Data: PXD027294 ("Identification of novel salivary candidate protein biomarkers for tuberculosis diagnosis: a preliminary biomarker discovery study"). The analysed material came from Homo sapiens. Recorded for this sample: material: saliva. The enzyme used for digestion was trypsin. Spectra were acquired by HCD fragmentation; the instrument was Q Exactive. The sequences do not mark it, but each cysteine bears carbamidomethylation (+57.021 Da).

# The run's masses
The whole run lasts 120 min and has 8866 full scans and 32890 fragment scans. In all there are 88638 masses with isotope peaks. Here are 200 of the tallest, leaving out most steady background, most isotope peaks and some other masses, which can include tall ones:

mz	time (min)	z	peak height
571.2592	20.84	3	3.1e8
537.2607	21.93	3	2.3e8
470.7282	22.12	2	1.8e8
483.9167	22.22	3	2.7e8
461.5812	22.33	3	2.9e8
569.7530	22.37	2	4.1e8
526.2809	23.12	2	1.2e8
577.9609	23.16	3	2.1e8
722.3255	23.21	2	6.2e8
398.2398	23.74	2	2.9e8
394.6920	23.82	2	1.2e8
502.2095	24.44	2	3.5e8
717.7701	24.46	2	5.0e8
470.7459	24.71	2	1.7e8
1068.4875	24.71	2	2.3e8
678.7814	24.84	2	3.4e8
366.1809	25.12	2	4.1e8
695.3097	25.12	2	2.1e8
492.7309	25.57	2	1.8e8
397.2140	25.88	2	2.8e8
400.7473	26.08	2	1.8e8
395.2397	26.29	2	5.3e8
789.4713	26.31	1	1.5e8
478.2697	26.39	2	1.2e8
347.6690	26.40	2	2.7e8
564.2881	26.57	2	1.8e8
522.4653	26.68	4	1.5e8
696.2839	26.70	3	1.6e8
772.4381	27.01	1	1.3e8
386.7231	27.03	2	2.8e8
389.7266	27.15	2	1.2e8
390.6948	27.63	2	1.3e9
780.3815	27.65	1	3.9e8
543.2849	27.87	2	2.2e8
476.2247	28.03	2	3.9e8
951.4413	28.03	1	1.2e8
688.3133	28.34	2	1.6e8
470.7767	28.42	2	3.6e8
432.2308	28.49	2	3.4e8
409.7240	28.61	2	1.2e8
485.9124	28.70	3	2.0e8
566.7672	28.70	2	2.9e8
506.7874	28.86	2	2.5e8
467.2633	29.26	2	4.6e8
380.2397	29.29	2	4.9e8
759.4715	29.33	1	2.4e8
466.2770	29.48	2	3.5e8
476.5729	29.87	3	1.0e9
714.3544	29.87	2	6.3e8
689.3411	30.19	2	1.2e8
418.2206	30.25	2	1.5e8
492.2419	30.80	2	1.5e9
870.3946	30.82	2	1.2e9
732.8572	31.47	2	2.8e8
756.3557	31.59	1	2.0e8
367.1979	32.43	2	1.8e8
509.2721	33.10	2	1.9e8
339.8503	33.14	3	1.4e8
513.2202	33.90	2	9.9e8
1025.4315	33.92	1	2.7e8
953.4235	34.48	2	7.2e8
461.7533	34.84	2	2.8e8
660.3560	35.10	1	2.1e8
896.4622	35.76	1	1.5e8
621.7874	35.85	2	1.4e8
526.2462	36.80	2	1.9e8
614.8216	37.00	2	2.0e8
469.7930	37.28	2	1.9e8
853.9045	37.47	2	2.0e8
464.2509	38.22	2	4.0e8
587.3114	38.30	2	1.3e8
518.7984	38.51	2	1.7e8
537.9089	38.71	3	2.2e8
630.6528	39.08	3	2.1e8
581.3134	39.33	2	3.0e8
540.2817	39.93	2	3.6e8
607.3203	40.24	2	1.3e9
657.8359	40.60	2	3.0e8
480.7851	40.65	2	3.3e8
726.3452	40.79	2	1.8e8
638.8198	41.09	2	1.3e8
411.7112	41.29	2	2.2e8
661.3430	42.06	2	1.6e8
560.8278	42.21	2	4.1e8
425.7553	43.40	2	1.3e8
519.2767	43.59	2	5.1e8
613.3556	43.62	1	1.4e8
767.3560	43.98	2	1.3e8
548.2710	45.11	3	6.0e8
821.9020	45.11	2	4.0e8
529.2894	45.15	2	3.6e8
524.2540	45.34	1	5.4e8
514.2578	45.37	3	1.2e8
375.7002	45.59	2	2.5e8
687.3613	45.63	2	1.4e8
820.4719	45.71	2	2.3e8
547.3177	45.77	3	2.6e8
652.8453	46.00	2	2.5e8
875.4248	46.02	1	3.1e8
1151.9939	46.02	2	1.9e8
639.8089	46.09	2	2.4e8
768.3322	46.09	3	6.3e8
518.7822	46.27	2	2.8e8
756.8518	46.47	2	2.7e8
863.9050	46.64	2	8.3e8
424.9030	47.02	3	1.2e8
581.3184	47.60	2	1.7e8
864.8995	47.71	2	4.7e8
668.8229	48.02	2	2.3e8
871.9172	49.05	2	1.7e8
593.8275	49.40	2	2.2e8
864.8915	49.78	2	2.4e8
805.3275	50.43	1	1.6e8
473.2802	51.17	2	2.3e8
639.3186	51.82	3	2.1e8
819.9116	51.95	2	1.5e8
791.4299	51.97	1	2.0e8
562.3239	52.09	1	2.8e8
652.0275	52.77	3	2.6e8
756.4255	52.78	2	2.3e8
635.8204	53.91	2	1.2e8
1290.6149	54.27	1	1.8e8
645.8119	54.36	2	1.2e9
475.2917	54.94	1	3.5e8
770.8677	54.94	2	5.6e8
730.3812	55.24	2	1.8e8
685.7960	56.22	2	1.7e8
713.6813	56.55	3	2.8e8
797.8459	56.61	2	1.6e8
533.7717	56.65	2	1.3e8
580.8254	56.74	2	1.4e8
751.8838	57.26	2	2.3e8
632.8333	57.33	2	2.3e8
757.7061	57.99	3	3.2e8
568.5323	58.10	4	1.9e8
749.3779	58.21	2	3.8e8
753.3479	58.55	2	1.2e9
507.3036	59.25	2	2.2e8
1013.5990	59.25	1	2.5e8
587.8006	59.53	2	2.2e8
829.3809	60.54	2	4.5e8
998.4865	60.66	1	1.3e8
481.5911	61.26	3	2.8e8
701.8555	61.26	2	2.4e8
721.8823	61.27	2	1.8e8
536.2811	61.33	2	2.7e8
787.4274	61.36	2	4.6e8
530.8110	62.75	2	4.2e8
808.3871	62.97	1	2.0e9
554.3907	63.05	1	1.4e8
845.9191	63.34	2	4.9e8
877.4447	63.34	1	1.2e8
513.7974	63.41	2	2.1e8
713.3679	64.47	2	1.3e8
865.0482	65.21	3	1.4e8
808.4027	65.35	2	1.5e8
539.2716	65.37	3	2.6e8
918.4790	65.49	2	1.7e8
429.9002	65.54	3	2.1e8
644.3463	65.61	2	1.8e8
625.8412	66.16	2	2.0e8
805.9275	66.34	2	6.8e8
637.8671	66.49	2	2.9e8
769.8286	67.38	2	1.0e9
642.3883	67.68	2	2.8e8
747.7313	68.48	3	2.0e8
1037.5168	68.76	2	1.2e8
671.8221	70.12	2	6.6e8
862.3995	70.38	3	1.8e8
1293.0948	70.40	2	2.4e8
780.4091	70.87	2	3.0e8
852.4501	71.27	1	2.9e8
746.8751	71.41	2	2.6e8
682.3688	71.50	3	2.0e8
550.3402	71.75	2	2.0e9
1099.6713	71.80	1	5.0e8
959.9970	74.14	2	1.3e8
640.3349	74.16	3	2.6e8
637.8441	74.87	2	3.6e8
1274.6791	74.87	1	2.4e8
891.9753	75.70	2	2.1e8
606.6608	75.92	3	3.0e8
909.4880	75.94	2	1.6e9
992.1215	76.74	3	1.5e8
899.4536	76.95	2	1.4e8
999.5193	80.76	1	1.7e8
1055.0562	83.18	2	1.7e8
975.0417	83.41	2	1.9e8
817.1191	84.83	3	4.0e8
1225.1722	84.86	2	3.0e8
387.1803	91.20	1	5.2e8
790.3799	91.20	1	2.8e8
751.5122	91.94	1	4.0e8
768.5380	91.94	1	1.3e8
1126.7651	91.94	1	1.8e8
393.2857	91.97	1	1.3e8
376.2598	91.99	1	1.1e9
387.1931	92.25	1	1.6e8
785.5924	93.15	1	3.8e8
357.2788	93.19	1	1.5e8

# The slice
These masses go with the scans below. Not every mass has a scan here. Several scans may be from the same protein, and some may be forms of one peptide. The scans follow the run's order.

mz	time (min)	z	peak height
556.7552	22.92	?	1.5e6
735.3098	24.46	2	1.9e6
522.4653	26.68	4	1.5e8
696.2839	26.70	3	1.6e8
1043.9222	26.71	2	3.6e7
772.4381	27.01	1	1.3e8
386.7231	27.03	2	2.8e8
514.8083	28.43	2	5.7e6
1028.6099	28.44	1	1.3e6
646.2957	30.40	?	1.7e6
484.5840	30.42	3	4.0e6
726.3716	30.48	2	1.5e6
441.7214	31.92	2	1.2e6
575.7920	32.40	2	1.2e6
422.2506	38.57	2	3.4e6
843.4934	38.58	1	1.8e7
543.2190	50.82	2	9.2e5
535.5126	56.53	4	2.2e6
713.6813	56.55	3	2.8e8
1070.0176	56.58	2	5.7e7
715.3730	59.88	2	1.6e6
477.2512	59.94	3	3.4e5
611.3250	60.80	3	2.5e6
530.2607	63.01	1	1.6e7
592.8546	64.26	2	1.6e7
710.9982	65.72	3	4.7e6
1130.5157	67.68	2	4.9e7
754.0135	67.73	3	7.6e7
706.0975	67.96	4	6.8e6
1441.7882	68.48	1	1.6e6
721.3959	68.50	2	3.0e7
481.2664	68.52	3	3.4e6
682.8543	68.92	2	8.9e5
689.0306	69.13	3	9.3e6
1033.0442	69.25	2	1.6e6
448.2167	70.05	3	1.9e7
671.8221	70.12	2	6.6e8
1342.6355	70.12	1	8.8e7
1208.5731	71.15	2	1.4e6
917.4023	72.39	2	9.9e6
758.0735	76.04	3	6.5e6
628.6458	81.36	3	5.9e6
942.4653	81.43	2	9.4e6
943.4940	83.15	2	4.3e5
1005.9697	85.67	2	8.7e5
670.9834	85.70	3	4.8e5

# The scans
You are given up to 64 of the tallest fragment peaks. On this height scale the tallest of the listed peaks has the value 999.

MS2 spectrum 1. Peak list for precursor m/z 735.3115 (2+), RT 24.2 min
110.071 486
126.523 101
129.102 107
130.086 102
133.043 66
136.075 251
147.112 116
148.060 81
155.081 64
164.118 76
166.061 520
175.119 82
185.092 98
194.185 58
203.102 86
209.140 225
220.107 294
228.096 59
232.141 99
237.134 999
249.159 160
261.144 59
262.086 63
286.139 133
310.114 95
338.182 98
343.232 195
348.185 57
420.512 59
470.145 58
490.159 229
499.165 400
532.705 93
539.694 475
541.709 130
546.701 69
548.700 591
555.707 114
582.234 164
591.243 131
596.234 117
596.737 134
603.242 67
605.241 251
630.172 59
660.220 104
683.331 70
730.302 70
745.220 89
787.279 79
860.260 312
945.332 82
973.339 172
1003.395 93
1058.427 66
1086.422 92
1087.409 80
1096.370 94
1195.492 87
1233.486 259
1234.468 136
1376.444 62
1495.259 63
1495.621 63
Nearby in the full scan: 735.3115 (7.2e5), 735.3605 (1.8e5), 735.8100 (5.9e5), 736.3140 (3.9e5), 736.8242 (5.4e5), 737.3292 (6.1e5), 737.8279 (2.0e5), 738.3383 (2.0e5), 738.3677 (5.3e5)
Labelled peaks:
- y1 +E, 148.060
- y2 +L, 261.144
- y6, 683.331
- y8 +CC, 1003.395
- y10 +TE, 1233.486
- b2 +VH, 237.134
- b3 +T, 338.182
- b6 +ECC, 787.279
- b9++ +HGD, 548.700
- b10++ +L, 605.241
- b9-H2O++, 539.694
- b10-H2O++, 596.234
- a2, 209.140
- internal-GDL, 286.139
- internal-HGD, 310.114
- internal-CHGD, 470.145
- H immonium, 110.071
- C(cam) immonium, 133.043
- b10-H2O++ isotope, 596.737
Top hit: VHTECCHGDLLE [0.99]

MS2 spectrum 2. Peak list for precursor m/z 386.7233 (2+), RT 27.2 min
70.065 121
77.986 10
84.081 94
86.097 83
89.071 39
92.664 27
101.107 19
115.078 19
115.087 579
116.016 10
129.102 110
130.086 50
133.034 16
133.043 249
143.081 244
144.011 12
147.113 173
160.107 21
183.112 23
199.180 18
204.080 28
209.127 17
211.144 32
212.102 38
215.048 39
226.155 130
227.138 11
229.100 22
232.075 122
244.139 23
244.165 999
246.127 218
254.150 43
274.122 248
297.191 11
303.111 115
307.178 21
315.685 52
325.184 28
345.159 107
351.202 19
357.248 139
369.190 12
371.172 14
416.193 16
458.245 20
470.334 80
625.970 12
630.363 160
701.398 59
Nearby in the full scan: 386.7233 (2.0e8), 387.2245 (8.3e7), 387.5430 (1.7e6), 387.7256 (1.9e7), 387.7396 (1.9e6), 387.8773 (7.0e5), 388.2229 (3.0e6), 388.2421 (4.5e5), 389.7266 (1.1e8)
Labelled peaks:
- y1 +K, 147.113
- y2 +P, 244.165
- y3 +L, 357.248
- y4 +L, 470.334
- y5 +C, 630.363
- y5++, 315.685
- y6 +A, 701.398
- y6++, 351.202
- b2 +AA, 143.081
- b3 +C, 303.111
- b4 +L, 416.193
- y1-H2O, 129.102
- y1-NH3, 130.086
- y2-H2O, 226.155
- y2-NH3, 227.138
- a2, 115.087
- internal-AC-CO, 204.080
- internal-LP, 211.144
- internal-AC, 232.075
- internal-CL-CO, 246.127
- internal-CL, 274.122
- internal-ACL, 345.159
- internal-ACLL, 458.245
- P immonium, 70.065
- K-NH3 immonium, 84.081
- L/I immonium, 86.097
- K immonium, 101.107
- C(cam) immonium, 133.043
Top hit: AACLLPK [0.99]

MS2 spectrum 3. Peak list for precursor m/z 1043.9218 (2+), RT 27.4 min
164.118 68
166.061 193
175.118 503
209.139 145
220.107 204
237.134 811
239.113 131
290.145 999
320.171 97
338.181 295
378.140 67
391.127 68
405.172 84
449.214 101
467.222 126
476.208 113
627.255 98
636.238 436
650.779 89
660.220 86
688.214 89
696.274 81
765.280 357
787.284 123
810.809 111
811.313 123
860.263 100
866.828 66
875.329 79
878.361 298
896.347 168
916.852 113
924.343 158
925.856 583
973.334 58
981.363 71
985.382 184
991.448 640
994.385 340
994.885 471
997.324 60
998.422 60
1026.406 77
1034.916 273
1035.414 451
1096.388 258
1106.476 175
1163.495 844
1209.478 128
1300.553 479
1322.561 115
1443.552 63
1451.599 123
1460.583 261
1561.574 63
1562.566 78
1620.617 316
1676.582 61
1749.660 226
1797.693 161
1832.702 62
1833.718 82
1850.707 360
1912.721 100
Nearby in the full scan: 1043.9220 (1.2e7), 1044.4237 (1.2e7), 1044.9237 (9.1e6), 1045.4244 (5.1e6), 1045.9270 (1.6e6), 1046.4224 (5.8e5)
Compared with scan 1, this peptide measures about 617.22 Da heavier. Shared peaks include that scan's b2, b3 and b6. Shifted by that mass: scan 1's y1 to 765.280 (y6 here), y2 to 878.361 (y7 here), y6 to 1300.553 (y11 here), y8 to 1620.617 (y13 here), y10 to 1850.707 (y15 here).
Labelled peaks:
- y1 +R, 175.118
- y2 +D, 290.145
- y3 +D, 405.172
- y4 +A, 476.208
- y5 +C, 636.238
- y6 +E, 765.280
- y7 +L, 878.361
- y8 +L, 991.448
- y9 +D, 1106.476
- y10 +G, 1163.495
- y11 +H, 1300.553
- y11++, 650.779
- y12 +C, 1460.583
- y13 +C, 1620.617
- y13++, 810.809
- y14 +E, 1749.660
- y14++, 875.329
- y15 +T, 1850.707
- y15++, 925.856
- y16++ +H, 994.385
- b2 +VH, 237.134
- b3 +T, 338.181
- b4 +E, 467.222
- b5 +C, 627.255
- b6 +C, 787.284
- b7 +H, 924.343
- b8 +G, 981.363
- b9 +D, 1096.388
- b10 +L, 1209.478
- b11 +L, 1322.561
- b12 +E, 1451.599
- b15 +CAD, 1797.693
- b16 +D, 1912.721
- y12-NH3, 1443.552
- y15-H2O, 1832.702
- y15-H2O++, 916.852
- y16-H2O++, 985.382
- b3-H2O, 320.171
- b4-H2O, 449.214
- a2, 209.139
- a7, 896.347
- parent-H2O++, 1034.916
- parent-NH3++, 1035.414
- internal-HT, 239.113
- internal-TEC, 391.127
- y13++ isotope, 811.313
- y16++ isotope, 994.885
- y15-H2O isotope, 1833.718
Top hit: VHTECCHGDLLECADDR [0.99]

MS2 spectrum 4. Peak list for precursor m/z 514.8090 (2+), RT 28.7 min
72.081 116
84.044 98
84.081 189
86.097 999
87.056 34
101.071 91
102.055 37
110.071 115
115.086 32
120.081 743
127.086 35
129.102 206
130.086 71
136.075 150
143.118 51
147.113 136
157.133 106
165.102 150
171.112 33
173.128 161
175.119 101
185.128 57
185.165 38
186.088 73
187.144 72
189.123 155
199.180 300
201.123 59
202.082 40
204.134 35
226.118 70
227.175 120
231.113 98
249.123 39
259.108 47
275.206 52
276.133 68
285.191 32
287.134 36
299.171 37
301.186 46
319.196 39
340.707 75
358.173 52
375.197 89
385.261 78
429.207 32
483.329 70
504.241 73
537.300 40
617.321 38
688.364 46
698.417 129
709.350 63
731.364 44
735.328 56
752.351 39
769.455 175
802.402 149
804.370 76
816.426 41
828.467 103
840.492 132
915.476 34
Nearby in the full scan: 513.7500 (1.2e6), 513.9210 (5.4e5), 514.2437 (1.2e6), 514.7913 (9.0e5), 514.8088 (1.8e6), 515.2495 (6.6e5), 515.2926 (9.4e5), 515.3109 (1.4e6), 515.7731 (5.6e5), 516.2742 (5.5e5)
Labelled peaks:
- y2 +LG, 189.123
- y7, 617.321
- y8 +A, 688.364
- b5, 483.329
- b7 +SQ, 698.417
- b8 +A, 769.455
- b9 +A, 840.492
- y2-H2O, 171.112
- b7-H2O++, 340.707
- internal-ASQ, 287.134
- internal-AASQ, 358.173
- V immonium, 72.081
- Q-NH3 immonium, 84.044
- K-NH3 immonium, 84.081
- L/I immonium, 86.097
- Q immonium, 101.071
Top hit: KLVAASQAALG [0.99]

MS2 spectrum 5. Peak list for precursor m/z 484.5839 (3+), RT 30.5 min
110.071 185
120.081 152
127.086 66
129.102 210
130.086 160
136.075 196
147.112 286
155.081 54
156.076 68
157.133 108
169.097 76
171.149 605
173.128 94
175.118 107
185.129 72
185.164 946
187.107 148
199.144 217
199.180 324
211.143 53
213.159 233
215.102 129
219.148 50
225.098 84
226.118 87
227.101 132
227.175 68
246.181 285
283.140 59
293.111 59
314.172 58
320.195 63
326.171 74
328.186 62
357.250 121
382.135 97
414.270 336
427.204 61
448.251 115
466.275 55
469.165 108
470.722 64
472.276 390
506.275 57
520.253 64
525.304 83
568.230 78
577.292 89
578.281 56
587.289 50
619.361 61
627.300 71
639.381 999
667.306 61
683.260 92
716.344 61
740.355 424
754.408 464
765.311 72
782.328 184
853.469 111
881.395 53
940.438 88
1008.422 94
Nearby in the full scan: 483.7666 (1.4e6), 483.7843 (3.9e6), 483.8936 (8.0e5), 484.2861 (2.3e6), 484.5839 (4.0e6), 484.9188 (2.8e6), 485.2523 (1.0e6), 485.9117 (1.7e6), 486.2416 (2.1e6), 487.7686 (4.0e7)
Labelled peaks:
- y1 +K, 147.112
- y2 +V, 246.181
- y4 +PE, 472.276
- y6 +ED, 716.344
- y7++ +H, 427.204
- y8 +S, 940.438
- y8++, 470.722
- y9++ +V, 520.253
- y11++ +VD, 627.300
- b2 +VV, 199.144
- y1-H2O, 129.102
- y1-NH3, 130.086
- a2, 171.149
- internal-VVD, 314.172
- internal-PEV, 326.171
- internal-HED, 382.135
- internal-SHED, 469.165
- H immonium, 110.071
Top hit: VVVDVSHEDPEVK [0.99]

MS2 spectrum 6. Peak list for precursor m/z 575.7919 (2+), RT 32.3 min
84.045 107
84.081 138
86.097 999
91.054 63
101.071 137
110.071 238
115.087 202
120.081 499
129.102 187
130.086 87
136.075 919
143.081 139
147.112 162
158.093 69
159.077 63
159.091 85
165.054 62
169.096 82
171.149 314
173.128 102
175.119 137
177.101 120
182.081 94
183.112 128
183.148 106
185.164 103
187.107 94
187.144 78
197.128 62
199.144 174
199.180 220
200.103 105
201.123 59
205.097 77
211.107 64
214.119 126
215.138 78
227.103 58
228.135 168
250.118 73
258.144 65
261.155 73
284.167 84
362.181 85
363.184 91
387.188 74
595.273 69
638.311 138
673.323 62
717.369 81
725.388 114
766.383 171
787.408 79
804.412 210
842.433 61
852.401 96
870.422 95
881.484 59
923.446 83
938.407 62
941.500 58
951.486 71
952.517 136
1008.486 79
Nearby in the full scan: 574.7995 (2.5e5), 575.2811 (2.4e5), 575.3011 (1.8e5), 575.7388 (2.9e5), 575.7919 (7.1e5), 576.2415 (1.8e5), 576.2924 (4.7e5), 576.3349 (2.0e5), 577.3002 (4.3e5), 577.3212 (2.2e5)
Labelled peaks:
- y1 +K, 147.112
- y3 +SE, 363.184
- y5 +TM, 595.273
- y8 +GSL, 852.401
- y9 +A, 923.446
- b2 +LN, 228.135
- y1-H2O, 129.102
- y1-NH3, 130.086
- y2-H2O, 258.144
- b2-NH3, 211.107
- E-H2O immonium, 84.045
- K-NH3 immonium, 84.081
- L/I immonium, 86.097
Top hit: LNAGSLTMSEK [0.85]

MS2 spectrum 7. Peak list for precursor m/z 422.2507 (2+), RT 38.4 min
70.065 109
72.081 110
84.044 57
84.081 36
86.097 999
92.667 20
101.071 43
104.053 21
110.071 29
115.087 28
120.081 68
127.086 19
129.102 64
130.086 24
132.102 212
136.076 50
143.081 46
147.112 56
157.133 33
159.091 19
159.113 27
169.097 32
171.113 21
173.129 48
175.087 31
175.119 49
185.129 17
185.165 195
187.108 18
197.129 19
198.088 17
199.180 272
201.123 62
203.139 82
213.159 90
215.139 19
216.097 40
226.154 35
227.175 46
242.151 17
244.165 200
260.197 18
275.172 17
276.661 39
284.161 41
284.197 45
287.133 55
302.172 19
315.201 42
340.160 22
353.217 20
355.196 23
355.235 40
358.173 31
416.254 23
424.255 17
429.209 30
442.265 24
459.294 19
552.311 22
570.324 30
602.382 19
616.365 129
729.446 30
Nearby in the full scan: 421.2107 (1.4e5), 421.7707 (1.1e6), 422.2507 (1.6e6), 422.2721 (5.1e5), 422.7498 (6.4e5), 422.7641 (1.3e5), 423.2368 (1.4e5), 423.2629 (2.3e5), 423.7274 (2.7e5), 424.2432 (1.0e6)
Labelled peaks:
- y1 +L, 132.102
- y2 +A, 203.139
- b2 +LV, 213.159
- b3 +A, 284.197
- b4 +A, 355.235
- b5 +S, 442.265
- b6 +Q, 570.324
- y2-H2O, 185.129
- b5-H2O, 424.255
- b6-H2O, 552.311
- a2, 185.165
- internal-AA-CO, 115.087
- internal-AA, 143.081
- internal-VA, 171.113
- internal-SQ-H2O, 198.088
- internal-SQ, 216.097
- internal-VAA, 242.151
- internal-ASQ, 287.133
- internal-AASQ, 358.173
- V immonium, 72.081
- Q-NH3 immonium, 84.044
- L/I immonium, 86.097
- Q immonium, 101.071
Top hit: LVAASQAAL [0.99]

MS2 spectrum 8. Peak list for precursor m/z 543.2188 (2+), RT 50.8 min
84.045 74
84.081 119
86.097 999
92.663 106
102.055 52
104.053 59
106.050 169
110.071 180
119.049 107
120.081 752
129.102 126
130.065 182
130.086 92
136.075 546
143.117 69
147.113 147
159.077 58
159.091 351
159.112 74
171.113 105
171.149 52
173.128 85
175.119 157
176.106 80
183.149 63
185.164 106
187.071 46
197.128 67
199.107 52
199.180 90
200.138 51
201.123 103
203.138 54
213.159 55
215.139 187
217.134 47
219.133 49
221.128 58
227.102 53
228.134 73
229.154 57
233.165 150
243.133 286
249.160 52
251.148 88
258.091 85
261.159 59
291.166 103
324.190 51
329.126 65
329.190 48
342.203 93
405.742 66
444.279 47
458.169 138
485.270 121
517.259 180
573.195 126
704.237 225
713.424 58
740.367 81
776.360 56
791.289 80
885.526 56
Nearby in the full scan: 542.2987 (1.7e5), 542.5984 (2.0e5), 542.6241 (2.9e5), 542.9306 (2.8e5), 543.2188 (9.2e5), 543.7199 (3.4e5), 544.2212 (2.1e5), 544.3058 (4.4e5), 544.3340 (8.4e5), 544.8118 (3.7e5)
Labelled peaks:
- y1 +S, 106.050
- y2 +L, 219.133
- b6, 704.237
- y2-H2O, 201.123
- internal-PCA, 329.126
- internal-PCAE, 458.169
- internal-PCAED, 573.195
- E-H2O immonium, 84.045
- L/I immonium, 86.097
- E immonium, 102.055
- M immonium, 104.053
- Y immonium, 136.075
Top hit: MPCAEDYLS [0.55]

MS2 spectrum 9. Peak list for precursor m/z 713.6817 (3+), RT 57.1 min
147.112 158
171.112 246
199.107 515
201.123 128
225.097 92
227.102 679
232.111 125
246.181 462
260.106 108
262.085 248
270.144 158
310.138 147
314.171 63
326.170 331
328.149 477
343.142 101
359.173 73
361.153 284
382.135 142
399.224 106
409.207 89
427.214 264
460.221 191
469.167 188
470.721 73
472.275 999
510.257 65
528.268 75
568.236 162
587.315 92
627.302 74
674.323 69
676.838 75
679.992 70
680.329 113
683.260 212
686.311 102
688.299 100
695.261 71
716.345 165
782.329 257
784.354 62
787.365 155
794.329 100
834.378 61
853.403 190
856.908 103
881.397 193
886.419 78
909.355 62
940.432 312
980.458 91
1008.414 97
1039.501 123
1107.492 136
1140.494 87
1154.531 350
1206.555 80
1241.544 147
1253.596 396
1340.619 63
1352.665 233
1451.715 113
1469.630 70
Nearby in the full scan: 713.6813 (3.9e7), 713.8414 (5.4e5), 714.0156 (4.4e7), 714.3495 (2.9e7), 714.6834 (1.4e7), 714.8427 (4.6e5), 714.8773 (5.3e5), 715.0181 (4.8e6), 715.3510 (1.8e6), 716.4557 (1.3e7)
Relative to scan 5, the neutral mass is about 687.29 Da heavier. Shared peaks include scan 5's y1, y2, y4, y6, y8, y8++ and y11++.
Labelled peaks:
- y1 +K, 147.112
- y2 +V, 246.181
- y4 +PE, 472.275
- y6 +ED, 716.345
- y7 +H, 853.403
- y8 +S, 940.432
- y8++, 470.721
- y9 +V, 1039.501
- y10 +D, 1154.531
- y11 +V, 1253.596
- y11++, 627.302
- y12 +V, 1352.665
- y12++, 676.838
- y15++ +TCV, 856.908
- y18+++ +PEV, 679.992
- b2 +TP, 199.107
- b3 +E, 328.149
- b4 +V, 427.214
- b5 +T, 528.268
- b6 +C, 688.299
- b7 +V, 787.365
- b15++, 834.378
- b3-H2O, 310.138
- b4-H2O, 409.207
- b5-H2O, 510.257
- a2, 171.112
- a4, 399.224
- internal-VT, 201.123
- internal-SH, 225.097
- internal-PE, 227.102
- internal-CV-CO, 232.111
- internal-CV, 260.106
- internal-TC, 262.085
- internal-VVD, 314.171
- internal-PEV, 326.170
- internal-VTC-H2O, 343.142
- internal-CVV, 359.173
- internal-VTC, 361.153
- internal-HED, 382.135
- internal-VTCV, 460.221
- internal-SHED, 469.167
- internal-PEVTCV, 686.311
- y18+++ isotope, 680.329
Top hit: TPEVTCVVVDVSHEDPEVK [0.99]

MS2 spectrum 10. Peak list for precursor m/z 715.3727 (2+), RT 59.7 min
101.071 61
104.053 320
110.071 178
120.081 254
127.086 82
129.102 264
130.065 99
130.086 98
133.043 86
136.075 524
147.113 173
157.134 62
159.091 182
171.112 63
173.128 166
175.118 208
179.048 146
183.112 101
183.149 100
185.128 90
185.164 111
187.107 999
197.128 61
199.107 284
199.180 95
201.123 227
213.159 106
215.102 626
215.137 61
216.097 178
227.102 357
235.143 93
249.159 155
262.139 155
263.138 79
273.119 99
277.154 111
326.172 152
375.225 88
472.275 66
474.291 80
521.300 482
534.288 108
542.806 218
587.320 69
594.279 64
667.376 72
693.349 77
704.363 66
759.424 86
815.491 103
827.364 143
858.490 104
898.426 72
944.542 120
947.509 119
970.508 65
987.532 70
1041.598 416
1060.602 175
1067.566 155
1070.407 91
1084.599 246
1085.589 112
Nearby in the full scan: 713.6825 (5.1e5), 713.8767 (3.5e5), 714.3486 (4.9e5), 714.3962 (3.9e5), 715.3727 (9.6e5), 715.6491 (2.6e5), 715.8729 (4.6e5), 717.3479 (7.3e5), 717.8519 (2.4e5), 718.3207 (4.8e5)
Labelled peaks:
- y1 +K, 147.113
- y2 +D, 262.139
- y3 +L, 375.225
- y4 +V, 474.291
- y6 +NK(carb), 759.424
- y7 +V, 858.490
- y8 +E, 987.532
- y9 +P, 1084.599
- y9++, 542.806
- b2 +DV, 215.102
- y1-H2O, 129.102
- y1-NH3, 130.086
- y8-NH3, 970.508
- y9-NH3, 1067.566
- y9-NH3++, 534.288
- a2, 187.107
- internal-PEV, 326.172
- M immonium, 104.053
Top hit: DVMPEVNK(carb)VLDK [0.90]

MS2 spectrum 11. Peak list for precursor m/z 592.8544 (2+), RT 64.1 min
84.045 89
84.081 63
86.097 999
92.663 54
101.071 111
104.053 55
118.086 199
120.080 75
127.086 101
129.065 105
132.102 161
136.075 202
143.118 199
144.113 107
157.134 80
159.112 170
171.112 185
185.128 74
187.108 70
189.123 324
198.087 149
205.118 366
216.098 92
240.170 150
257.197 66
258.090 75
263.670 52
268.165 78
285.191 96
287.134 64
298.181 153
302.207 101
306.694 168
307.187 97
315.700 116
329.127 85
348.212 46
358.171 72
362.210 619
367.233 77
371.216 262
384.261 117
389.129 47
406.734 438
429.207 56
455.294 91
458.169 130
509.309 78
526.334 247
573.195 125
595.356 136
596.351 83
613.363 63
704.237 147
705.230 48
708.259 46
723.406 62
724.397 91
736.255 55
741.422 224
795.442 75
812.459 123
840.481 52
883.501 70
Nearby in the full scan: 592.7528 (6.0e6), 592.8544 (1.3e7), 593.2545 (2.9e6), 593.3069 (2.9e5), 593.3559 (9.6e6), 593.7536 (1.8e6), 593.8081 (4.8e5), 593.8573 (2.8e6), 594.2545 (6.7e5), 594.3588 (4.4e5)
Labelled peaks:
- y1 +L, 132.102
- y2 +G, 189.123
- y3 +L, 302.207
- b2 +(carb)-KL, 285.191
- b3 +V, 384.261
- b4 +A, 455.294
- b5 +A, 526.334
- b6 +S, 613.363
- b6++, 307.187
- b7 +Q, 741.422
- b7++, 371.216
- b8 +A, 812.459
- b8++, 406.734
- b9 +A, 883.501
- y2-H2O, 171.112
- b2-NH3, 268.165
- b3-NH3, 367.233
- b5-NH3, 509.309
- b6-H2O, 595.356
- b6-H2O++, 298.181
- b7-H2O, 723.406
- b7-NH3, 724.397
- b7-H2O++, 362.210
- b8-NH3, 795.442
- a1, 144.113
- a2, 257.197
- internal-AL-CO, 157.134
- internal-AL, 185.128
- internal-SQ-H2O, 198.087
- internal-SQ, 216.098
- internal-ASQ, 287.134
- internal-AASQ, 358.171
- Q-NH3 immonium, 84.045
- K-NH3 immonium, 84.081
- L/I immonium, 86.097
- Q immonium, 101.071
Top hit: (carb)-KLVAASQAALGL [0.80] or K(carb)LVAASQAALGL [0.10]

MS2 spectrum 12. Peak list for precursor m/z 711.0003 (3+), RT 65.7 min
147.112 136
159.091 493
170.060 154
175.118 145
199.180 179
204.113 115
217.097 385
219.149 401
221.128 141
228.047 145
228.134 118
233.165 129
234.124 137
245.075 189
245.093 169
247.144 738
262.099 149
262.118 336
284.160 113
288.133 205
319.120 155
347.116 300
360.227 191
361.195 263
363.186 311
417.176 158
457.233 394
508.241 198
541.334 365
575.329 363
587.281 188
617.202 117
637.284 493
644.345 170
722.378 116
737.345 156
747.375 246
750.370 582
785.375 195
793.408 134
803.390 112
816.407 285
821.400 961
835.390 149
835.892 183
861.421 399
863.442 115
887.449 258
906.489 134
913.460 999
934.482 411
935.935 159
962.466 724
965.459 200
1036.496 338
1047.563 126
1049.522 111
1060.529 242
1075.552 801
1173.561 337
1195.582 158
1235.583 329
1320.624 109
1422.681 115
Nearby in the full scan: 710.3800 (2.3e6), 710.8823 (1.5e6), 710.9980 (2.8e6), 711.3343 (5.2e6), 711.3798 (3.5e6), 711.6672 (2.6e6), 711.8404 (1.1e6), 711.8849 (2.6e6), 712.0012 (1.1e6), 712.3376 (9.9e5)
Labelled peaks:
- y1 +K, 147.112
- y3 +SE, 363.186
- y6 +CTL, 737.345
- y8 +DI, 965.459
- y9 +A, 1036.496
- y10 +H, 1173.561
- y10++, 587.281
- y11 +F, 1320.624
- y14++ +TFT, 835.390
- b2 +FN, 262.118
- b2-NH3, 245.093
- a2, 234.124
- y14++ isotope, 835.892
Top hit: FNAETFTFHADICTLSEK [0.90]

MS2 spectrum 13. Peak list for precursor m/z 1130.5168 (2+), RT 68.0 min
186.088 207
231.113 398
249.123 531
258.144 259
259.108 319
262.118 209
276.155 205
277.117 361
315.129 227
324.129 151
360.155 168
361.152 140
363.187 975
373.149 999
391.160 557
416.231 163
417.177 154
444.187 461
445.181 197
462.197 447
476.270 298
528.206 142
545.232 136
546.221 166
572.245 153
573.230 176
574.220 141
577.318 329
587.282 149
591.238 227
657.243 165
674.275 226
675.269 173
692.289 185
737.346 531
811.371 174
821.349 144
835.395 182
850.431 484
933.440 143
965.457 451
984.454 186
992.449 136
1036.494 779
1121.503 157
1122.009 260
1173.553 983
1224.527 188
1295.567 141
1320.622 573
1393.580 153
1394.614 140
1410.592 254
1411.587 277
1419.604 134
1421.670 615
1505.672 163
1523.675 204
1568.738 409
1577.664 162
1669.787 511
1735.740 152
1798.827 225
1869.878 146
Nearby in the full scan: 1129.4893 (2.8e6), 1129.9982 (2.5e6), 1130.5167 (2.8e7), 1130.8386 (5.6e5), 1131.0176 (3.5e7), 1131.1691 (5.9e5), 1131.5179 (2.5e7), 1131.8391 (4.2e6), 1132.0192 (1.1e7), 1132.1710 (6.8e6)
Compared with scan 12, the neutral mass is about 129.04 Da heavier. The peaks in common include scan 12's y3, y6, y8, y9, y10, y10++, y11 and y14++. Moved by the same mass: scan 12's b2 to 391.160 (b3 here), y1 to 276.155 (y2 here).
Labelled peaks:
- y2 +EK, 276.155
- y3 +S, 363.187
- y4 +L, 476.270
- y5 +T, 577.318
- y6 +C, 737.346
- y7 +I, 850.431
- y8 +D, 965.457
- y9 +A, 1036.494
- y10 +H, 1173.553
- y10++, 587.282
- y11 +F, 1320.622
- y12 +T, 1421.670
- y13 +F, 1568.738
- y14 +T, 1669.787
- y14++, 835.395
- y15 +E, 1798.827
- y16 +A, 1869.878
- y17++ +N, 992.449
- b2 +EF, 277.117
- b3 +N, 391.160
- b4 +A, 462.197
- b5 +E, 591.238
- b6 +T, 692.289
- b10, 1224.527
- b11 +A, 1295.567
- b12 +D, 1410.592
- b13 +I, 1523.675
- y2-H2O, 258.144
- b2-H2O, 259.108
- b3-H2O, 373.149
- b4-H2O, 444.187
- b5-H2O, 573.230
- b6-H2O, 674.275
- b7-H2O, 821.349
- b13-H2O, 1505.672
- a2, 249.123
- parent-H2O++, 1121.503
- internal-NA, 186.088
- internal-FN, 262.118
- internal-NAE, 315.129
- internal-HAD, 324.129
- parent-H2O++ isotope, 1122.009
- b12 isotope, 1411.587
Top hit: EFNAETFTFHADICTLSEK [0.99]

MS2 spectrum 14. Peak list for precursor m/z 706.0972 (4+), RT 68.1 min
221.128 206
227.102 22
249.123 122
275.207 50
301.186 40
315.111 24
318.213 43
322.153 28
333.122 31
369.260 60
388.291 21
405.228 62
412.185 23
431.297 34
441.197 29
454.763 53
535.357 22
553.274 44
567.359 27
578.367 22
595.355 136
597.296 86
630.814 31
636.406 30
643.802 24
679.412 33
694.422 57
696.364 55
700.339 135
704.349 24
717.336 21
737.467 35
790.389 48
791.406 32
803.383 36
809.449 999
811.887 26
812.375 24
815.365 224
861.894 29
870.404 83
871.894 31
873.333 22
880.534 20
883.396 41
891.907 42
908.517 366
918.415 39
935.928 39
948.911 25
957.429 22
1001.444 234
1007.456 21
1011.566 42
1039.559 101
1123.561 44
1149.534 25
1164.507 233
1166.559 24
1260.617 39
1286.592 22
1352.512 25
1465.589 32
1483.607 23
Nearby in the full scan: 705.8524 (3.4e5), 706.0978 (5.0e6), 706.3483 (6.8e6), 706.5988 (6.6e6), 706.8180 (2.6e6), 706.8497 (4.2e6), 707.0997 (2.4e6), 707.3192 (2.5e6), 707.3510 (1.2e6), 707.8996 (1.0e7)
Labelled peaks: nothing assigned
Top hit: none found

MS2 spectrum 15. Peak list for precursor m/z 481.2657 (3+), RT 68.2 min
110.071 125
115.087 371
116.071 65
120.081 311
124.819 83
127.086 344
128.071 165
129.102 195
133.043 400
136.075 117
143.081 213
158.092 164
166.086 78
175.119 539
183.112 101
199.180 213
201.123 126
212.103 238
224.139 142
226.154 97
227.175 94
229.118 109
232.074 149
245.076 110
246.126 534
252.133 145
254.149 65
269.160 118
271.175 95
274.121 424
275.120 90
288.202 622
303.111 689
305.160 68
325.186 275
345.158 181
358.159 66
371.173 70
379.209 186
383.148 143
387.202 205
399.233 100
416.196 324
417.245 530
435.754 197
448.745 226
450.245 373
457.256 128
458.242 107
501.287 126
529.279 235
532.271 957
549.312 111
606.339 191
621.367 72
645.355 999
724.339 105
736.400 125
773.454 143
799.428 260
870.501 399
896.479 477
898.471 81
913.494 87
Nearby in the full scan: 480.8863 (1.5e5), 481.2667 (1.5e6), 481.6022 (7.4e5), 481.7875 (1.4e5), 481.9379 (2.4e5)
Compared with scan 2, this peptide measures about 669.34 Da heavier. The peaks in common include scan 2's b2, b3 and b4.
Labelled peaks:
- y1 +R, 175.119
- y2 +L, 288.202
- y3 +E, 417.245
- y4 +D, 532.271
- y5 +L, 645.355
- y7++ +PK(carb), 457.256
- b2 +AA, 143.081
- b3 +C, 303.111
- b4 +L, 416.196
- b5 +L, 529.279
- y1-NH3, 158.092
- y2-NH3, 271.175
- y3-H2O, 399.233
- y6-NH3, 799.428
- y7-NH3, 896.479
- y7-NH3++, 448.745
- a2, 115.087
- a5, 501.287
- internal-LL-CO, 199.180
- internal-LD-CO, 201.123
- internal-LL, 227.175
- internal-LD, 229.118
- internal-AC, 232.074
- internal-DE, 245.076
- internal-CL-CO, 246.126
- internal-PK(carb), 269.160
- internal-CL, 274.121
- internal-ACL, 345.158
- internal-LDE, 358.159
- internal-CLL, 387.202
- internal-ACLL, 458.242
- C(cam) immonium, 133.043
Top hit: AACLLPK(carb)LDELR [0.90]

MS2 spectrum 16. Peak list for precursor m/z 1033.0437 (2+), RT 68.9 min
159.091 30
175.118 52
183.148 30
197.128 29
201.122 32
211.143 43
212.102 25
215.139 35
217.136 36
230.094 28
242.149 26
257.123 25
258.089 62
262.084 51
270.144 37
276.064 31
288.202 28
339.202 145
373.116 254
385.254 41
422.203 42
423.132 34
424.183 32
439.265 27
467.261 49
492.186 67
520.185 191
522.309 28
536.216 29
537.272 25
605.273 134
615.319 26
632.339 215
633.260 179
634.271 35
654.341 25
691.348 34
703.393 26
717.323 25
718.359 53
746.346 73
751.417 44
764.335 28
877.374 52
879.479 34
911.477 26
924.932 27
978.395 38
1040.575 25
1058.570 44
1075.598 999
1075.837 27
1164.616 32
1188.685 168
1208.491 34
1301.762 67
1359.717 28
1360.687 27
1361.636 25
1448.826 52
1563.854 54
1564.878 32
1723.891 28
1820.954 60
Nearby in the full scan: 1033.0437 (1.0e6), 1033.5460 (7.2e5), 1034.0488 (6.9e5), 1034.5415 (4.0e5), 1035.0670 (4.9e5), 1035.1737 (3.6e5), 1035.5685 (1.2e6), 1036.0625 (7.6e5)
Labelled peaks:
- y1 +R, 175.118
- y2 +I, 288.202
- y3 +P, 385.254
- y4 +H, 522.309
- y6 +TQ, 751.417
- y7 +Q, 879.479
- y9 +PV, 1075.598
- y10 +I, 1188.685
- y11 +L, 1301.762
- y12 +F, 1448.826
- y13 +D, 1563.854
- y14 +C, 1723.891
- y15 +P, 1820.954
- y9-NH3, 1058.570
- a2, 217.136
- internal-PCD, 373.116
- internal-CDF, 423.132
- internal-PCDF, 520.185
- internal-CDFL, 536.216
- internal-PVQTQH, 691.348
- internal-PCDFLI, 746.346
Top hit: MIPCDFLIPVQTQHPIR [0.99]

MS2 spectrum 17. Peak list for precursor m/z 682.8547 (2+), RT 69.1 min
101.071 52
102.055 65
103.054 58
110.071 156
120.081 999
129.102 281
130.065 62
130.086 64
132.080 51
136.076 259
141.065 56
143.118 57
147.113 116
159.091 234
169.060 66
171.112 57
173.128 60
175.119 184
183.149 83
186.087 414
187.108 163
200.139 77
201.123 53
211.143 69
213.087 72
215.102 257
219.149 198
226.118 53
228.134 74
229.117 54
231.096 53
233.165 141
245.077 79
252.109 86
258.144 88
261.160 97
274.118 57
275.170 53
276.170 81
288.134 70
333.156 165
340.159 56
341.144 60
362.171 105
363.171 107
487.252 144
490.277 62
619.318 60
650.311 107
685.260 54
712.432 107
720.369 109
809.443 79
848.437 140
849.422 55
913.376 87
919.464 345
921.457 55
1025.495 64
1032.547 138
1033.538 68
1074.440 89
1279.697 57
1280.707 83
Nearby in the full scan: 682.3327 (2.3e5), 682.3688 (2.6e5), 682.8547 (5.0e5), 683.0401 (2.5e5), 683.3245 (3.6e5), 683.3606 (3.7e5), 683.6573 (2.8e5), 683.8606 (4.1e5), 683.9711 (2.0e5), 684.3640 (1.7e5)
Labelled peaks:
- y1 +R, 175.119
- y4 +ALM, 490.277
- y5 +E, 619.318
- y6 +T, 720.369
- y8 +AQ, 919.464
- y9 +L, 1032.547
- b2 +AN, 186.087
- b3 +F, 333.156
- b2-NH3, 169.060
- Q immonium, 101.071
- E immonium, 102.055
- F immonium, 120.081
Top hit: ANFLAQTEALMR [0.99]

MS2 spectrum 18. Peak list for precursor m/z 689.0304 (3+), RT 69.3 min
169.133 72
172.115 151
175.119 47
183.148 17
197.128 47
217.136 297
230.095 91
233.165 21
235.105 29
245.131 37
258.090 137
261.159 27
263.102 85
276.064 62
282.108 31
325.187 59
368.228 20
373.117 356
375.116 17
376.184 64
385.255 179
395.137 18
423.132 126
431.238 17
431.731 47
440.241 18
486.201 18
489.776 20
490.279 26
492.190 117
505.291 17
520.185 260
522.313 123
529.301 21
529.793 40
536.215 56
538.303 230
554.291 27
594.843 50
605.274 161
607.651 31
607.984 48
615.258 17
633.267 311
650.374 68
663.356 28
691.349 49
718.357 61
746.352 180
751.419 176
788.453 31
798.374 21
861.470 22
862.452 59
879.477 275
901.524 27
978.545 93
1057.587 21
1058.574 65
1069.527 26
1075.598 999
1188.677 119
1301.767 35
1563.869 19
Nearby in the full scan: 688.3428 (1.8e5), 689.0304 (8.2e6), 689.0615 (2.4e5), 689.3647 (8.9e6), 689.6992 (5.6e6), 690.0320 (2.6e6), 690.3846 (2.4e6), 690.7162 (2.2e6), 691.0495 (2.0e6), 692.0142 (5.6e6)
Same neutral mass as scan 16, in a different charge state and at about the same time. The peaks in common include scan 16's y3, y4, y6, y7, y9, y10, y11 and y13.
Labelled peaks:
- y1 +R, 175.119
- y3 +PI, 385.255
- y4 +H, 522.313
- y5 +Q, 650.374
- y6 +T, 751.419
- y7 +Q, 879.477
- y7++, 440.241
- y8 +V, 978.545
- y8++, 489.776
- y9 +P, 1075.598
- y9++, 538.303
- y10 +I, 1188.677
- y10++, 594.843
- y11 +L, 1301.767
- y13 +DF, 1563.869
- y14++ +C, 862.452
- y15+++ +P, 607.651
- b2 +MI, 245.131
- y3-NH3, 368.228
- y4-NH3, 505.291
- y7-H2O, 861.470
- y7-H2O++, 431.238
- y7-NH3++, 431.731
- y9-H2O, 1057.587
- y9-NH3, 1058.574
- y9-H2O++, 529.301
- y9-NH3++, 529.793
- b9-H2O, 1069.527
- a2, 217.136
- internal-PV-CO, 169.133
- internal-PV, 197.128
- internal-PC-CO, 230.095
- internal-FL-CO, 233.165
- internal-DF-CO, 235.105
- internal-PC, 258.090
- internal-FL, 261.159
- internal-DF, 263.102
- internal-CD, 276.064
- internal-PVQ, 325.187
- internal-PCD, 373.117
- internal-DFL, 376.184
- internal-CDF, 423.132
- internal-IPCD, 486.201
- internal-PCDF, 520.185
- internal-CDFL, 536.215
- internal-PVQTQ, 554.291
- internal-PCDFL, 633.267
- internal-PVQTQH, 691.349
- internal-PCDFLI, 746.352
- y15+++ isotope, 607.984
Top hit: MIPCDFLIPVQTQHPIR [0.99]

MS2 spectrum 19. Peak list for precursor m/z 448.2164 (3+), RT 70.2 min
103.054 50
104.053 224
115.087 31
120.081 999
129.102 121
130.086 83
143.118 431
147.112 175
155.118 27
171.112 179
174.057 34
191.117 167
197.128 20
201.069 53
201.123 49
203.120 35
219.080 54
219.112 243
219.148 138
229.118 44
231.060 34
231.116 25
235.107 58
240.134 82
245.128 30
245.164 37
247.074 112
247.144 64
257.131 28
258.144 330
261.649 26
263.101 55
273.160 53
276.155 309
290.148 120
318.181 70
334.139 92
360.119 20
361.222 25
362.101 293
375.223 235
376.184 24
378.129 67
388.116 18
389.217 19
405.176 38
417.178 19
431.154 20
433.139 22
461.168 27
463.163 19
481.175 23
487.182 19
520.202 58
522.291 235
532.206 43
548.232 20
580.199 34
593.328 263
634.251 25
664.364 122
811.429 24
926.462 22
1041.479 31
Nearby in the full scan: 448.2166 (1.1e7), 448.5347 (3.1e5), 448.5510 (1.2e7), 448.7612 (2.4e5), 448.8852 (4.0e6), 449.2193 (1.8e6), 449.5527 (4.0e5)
Labelled peaks:
- y1 +K, 147.112
- y2 +E, 276.155
- y3 +V, 375.223
- y4 +F, 522.291
- y4++, 261.649
- y5 +A, 593.328
- y6 +A, 664.364
- y7 +F, 811.429
- y8 +D, 926.462
- y9 +D, 1041.479
- b2 +AV, 171.112
- b4 +MD, 417.178
- b5 +D, 532.206
- y1-H2O, 129.102
- y1-NH3, 130.086
- y2-H2O, 258.144
- a2, 143.118
- internal-FA-CO, 191.117
- internal-VE-CO, 201.123
- internal-VM-CO, 203.120
- internal-MD-CO, 219.080
- internal-FA, 219.112
- internal-FV-CO, 219.148
- internal-VE, 229.118
- internal-DD, 231.060
- internal-VM, 231.116
- internal-DF-CO, 235.107
- internal-MD, 247.074
- internal-FV, 247.144
- internal-DF, 263.101
- internal-FAA, 290.148
- internal-AFV, 318.181
- internal-DFA, 334.139
- internal-MDD, 362.101
- internal-FVE, 376.184
- internal-DDF, 378.129
- internal-AAFV, 389.217
- internal-DFAA, 405.176
- internal-VMDD, 461.168
- M immonium, 104.053
- F immonium, 120.081
Top hit: AVMDDFAAFVEK [0.99]

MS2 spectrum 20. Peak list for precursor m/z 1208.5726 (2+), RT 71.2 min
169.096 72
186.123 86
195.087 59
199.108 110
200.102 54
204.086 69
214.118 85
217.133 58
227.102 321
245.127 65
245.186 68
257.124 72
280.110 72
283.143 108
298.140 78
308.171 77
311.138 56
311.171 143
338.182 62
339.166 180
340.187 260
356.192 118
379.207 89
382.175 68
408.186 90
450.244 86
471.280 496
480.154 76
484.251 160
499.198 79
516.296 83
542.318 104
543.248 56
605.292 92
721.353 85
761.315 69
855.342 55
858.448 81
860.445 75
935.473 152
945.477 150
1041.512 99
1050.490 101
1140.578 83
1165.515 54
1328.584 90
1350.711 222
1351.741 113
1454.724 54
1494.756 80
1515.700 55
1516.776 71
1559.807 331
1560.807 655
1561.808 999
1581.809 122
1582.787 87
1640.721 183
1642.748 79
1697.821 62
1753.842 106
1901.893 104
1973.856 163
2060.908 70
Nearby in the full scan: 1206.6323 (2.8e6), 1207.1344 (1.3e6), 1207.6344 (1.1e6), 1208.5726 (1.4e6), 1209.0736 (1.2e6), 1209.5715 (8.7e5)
Labelled peaks:
- y5, 484.251
- y10, 1041.512
- y11 +V, 1140.578
- y13 +PL, 1350.711
- y15 +GS, 1494.756
- y16 +S, 1581.809
- y18 +GD, 1753.842
- b2 +QA, 200.102
- b3 +G, 257.124
- b4 +V, 356.192
- b4-H2O, 338.182
- b4-NH3, 339.166
- b5-NH3, 499.198
Top hit: QAGVCFGDSGSPLVCNGLIHGIAS [0.90]

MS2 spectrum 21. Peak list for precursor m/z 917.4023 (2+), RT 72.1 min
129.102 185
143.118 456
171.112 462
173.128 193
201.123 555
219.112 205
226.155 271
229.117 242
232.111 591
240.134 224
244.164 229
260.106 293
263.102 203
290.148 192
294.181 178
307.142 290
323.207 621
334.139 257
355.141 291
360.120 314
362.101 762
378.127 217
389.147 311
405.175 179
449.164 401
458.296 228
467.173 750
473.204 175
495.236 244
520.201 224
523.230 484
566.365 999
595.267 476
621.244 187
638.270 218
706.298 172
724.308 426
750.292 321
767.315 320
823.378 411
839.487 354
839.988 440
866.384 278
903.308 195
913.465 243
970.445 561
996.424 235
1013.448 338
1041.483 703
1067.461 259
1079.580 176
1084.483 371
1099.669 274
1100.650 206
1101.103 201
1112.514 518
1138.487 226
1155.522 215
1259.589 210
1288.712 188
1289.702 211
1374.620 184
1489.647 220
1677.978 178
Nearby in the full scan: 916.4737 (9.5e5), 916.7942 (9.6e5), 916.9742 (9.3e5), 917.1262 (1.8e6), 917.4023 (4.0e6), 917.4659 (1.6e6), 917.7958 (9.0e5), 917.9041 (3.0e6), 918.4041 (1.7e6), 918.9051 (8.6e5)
Labelled peaks: nothing assigned
Top hit: unknown

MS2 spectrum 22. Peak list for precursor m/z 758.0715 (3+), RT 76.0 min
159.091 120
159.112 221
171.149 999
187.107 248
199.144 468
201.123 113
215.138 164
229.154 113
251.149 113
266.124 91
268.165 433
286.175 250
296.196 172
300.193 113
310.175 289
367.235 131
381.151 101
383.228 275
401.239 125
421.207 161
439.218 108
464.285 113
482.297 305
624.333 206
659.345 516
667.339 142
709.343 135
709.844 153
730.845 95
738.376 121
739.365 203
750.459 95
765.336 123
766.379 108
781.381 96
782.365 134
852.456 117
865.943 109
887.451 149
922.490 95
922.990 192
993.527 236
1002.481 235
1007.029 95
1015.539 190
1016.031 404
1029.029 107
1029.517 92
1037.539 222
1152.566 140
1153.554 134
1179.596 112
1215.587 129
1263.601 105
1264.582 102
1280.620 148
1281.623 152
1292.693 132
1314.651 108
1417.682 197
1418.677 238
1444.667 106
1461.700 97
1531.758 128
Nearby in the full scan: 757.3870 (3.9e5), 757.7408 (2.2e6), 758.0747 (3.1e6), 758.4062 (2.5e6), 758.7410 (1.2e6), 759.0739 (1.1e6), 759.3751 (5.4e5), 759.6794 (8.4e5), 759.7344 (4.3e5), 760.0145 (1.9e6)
Labelled peaks: nothing assigned
Top hit: no peptide assigned

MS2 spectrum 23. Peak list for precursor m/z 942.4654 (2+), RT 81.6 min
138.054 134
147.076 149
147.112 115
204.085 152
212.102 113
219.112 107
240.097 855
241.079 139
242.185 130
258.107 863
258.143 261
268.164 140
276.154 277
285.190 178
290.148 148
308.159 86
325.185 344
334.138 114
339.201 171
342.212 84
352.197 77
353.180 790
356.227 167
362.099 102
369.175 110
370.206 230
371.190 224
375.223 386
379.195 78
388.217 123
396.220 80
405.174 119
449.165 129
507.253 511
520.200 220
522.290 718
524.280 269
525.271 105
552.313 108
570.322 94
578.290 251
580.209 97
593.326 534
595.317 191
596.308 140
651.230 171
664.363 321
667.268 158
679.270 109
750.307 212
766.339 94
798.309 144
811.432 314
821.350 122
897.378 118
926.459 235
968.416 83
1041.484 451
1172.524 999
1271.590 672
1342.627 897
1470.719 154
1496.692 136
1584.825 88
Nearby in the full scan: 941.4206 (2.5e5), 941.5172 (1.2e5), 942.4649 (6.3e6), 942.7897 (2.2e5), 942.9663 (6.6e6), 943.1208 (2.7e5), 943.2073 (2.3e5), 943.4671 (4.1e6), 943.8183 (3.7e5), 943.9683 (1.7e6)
Against scan 19, this peptide measures about 541.29 Da heavier. The peaks in common include scan 19's y2, y3, y4, y5, y6, y7, y8 and y9.
Labelled peaks:
- y1 +K, 147.112
- y2 +E, 276.154
- y3 +V, 375.223
- y4 +F, 522.290
- y5 +A, 593.326
- y6 +A, 664.363
- y7 +F, 811.432
- y8 +D, 926.459
- y9 +D, 1041.484
- y10 +M, 1172.524
- y11 +V, 1271.590
- y12 +A, 1342.627
- b2 +EQ, 258.107
- b3 +L, 371.190
- y2-H2O, 258.143
- y13-NH3, 1496.692
- b2-H2O, 240.097
- b2-NH3, 241.079
- b3-H2O, 353.180
- b4-H2O, 524.280
- b5-H2O, 595.317
- internal-FA, 219.112
- internal-LK(carb), 285.190
- internal-FAA, 290.148
- internal-DFA, 334.138
- internal-K(carb)AV, 342.212
- internal-LK(carb)A, 356.227
- internal-MDD, 362.099
- internal-DFAA, 405.174
- internal-DDFA, 449.165
Top hit: EQLK(carb)AVMDDFAAFVEK [0.90]

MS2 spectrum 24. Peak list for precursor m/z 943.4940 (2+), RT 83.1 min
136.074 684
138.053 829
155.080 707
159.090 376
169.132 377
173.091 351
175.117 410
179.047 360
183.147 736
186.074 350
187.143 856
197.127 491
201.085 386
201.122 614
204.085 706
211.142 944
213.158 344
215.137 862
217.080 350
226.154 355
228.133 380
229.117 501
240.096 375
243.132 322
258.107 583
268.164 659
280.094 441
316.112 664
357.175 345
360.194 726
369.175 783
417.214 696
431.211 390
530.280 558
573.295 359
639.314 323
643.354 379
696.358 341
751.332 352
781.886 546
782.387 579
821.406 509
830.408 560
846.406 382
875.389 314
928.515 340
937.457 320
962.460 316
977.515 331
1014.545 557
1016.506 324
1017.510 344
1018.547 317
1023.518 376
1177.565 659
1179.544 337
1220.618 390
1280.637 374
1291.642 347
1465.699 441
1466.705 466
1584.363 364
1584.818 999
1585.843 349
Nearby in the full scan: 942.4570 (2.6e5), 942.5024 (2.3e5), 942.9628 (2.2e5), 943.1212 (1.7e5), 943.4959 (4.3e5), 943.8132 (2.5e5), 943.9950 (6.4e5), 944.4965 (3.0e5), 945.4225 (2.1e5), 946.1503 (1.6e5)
Labelled peaks:
- y3 +PLM, 360.194
- y4 +G, 417.214
- y9, 846.406
- y11 +GI, 1016.506
- b2 +TI, 215.137
- b4 +TD, 431.211
- b5 +V, 530.280
- b6 +I, 643.354
- b2-H2O, 197.127
- a2, 187.143
- y11 isotope, 1017.510
Top hit: TITDVINIGIGGSDLGPLM [0.85]

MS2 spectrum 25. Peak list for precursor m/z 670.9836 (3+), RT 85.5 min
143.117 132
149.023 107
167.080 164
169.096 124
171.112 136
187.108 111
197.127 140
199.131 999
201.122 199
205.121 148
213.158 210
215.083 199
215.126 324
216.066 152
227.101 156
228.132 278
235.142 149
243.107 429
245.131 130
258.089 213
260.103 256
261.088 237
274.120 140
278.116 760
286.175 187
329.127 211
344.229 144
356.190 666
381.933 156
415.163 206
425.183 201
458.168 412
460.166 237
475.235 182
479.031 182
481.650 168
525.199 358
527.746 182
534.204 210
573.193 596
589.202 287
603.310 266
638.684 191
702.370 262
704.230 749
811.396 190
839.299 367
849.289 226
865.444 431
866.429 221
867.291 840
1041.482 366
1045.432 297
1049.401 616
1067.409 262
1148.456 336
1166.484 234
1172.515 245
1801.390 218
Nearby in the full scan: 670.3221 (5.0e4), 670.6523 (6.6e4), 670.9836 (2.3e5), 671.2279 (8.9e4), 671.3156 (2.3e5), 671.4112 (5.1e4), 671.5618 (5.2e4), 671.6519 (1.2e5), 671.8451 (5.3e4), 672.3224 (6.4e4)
Labelled peaks:
- y2 +CV, 278.116
- b4, 460.166
- b5 +E, 589.202
- b6 +D, 704.230
- b7 +Y, 867.291
- b9 +LS, 1067.409
- b10 +V, 1166.484
- y2-H2O, 260.103
- b7-H2O, 849.289
- b9-H2O, 1049.401
- b10-H2O, 1148.456
- a7, 839.299
- internal-SVV, 286.175
- internal-PCA, 329.127
- internal-LNQ, 356.190
- internal-PCAE, 458.168
- internal-PCAED, 573.193
Top hit: MPCAEDYLSVVLNQLCV [0.90]

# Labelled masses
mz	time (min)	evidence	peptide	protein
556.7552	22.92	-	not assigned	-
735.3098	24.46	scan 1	VHTECCHGDLLE	ALB
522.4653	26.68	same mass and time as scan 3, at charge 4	VHTECCHGDLLECADDR	ALB
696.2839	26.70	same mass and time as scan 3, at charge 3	VHTECCHGDLLECADDR	ALB
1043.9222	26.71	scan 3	VHTECCHGDLLECADDR	ALB
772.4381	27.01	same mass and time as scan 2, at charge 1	AACLLPK	ALB
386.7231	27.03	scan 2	AACLLPK	ALB
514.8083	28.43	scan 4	KLVAASQAALG	ALB
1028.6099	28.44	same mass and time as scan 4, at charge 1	KLVAASQAALG	ALB
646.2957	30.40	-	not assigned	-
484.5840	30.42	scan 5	VVVDVSHEDPEVK	Immunoglobulin gamma-1 heavy chain (P0DOX5) (or a close relative)
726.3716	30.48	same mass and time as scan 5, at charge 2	VVVDVSHEDPEVK	Immunoglobulin gamma-1 heavy chain (P0DOX5) (or a close relative)
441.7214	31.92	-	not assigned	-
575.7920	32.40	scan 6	LNAGSLTMSEK	UGP2
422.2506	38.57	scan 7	LVAASQAAL	ALB
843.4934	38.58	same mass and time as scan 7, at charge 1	LVAASQAAL	ALB
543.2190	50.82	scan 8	MPCAEDYLS (uncertain)	ALB, if the peptide is right
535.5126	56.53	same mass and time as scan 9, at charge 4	TPEVTCVVVDVSHEDPEVK	Immunoglobulin gamma-1 heavy chain (P0DOX5) (or a close relative)
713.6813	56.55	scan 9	TPEVTCVVVDVSHEDPEVK	Immunoglobulin gamma-1 heavy chain (P0DOX5) (or a close relative)
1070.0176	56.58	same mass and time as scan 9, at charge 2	TPEVTCVVVDVSHEDPEVK	Immunoglobulin gamma-1 heavy chain (P0DOX5) (or a close relative)
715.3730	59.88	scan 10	DVMPEVNK(carb)VLDK	GPI
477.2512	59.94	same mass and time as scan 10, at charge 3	DVMPEVNK(carb)VLDK	GPI
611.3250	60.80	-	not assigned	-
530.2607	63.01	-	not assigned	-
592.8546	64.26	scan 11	(carb)-KLVAASQAALGL (site uncertain)	ALB
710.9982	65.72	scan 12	FNAETFTFHADICTLSEK	ALB
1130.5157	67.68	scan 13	EFNAETFTFHADICTLSEK	ALB
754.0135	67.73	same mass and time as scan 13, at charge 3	EFNAETFTFHADICTLSEK	ALB
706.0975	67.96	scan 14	not assigned	-
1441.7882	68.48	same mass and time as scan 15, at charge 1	AACLLPK(carb)LDELR	ALB
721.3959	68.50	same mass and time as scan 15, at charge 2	AACLLPK(carb)LDELR	ALB
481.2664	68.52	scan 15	AACLLPK(carb)LDELR	ALB
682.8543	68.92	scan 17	ANFLAQTEALMR	GPI
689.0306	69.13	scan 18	MIPCDFLIPVQTQHPIR	GPI
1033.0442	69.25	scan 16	MIPCDFLIPVQTQHPIR	GPI
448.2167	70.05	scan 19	AVMDDFAAFVEK	ALB
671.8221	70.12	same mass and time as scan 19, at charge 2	AVMDDFAAFVEK	ALB
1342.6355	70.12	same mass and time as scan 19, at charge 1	AVMDDFAAFVEK	ALB
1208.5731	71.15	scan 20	QAGVCFGDSGSPLVCNGLIHGIAS	ELANE
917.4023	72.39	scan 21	not assigned	-
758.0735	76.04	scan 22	not assigned	-
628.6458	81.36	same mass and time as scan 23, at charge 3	EQLK(carb)AVMDDFAAFVEK	ALB
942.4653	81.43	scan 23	EQLK(carb)AVMDDFAAFVEK	ALB
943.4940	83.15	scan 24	TITDVINIGIGGSDLGPLM	GPI
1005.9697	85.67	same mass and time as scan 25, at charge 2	MPCAEDYLSVVLNQLCV	ALB
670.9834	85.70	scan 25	MPCAEDYLSVVLNQLCV	ALB

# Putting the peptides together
- Scans 1, 2, 3, 4, 7, 11, 12, 13, 15, 19, 23 and 25: 12 peptides of Albumin (ALB, P02768). These scans cover residues 199-210, 265-281, 470-486, 525-543, 566-581 and 598-609 of its 609 residues. Scan 8 may belong here too.
- Scans 5 and 9: 2 peptides of Immunoglobulin gamma-1 heavy chain (P0DOX5). These scans cover residues 258-276 of its 449 residues. Each could also come from a close relative.
- Scans 10, 16, 17, 18 and 24: 4 peptides of Glucose-6-phosphate isomerase (GPI, P06744). These scans cover residues 117-128, 148-166, 401-417 and 427-438 of its 558 residues.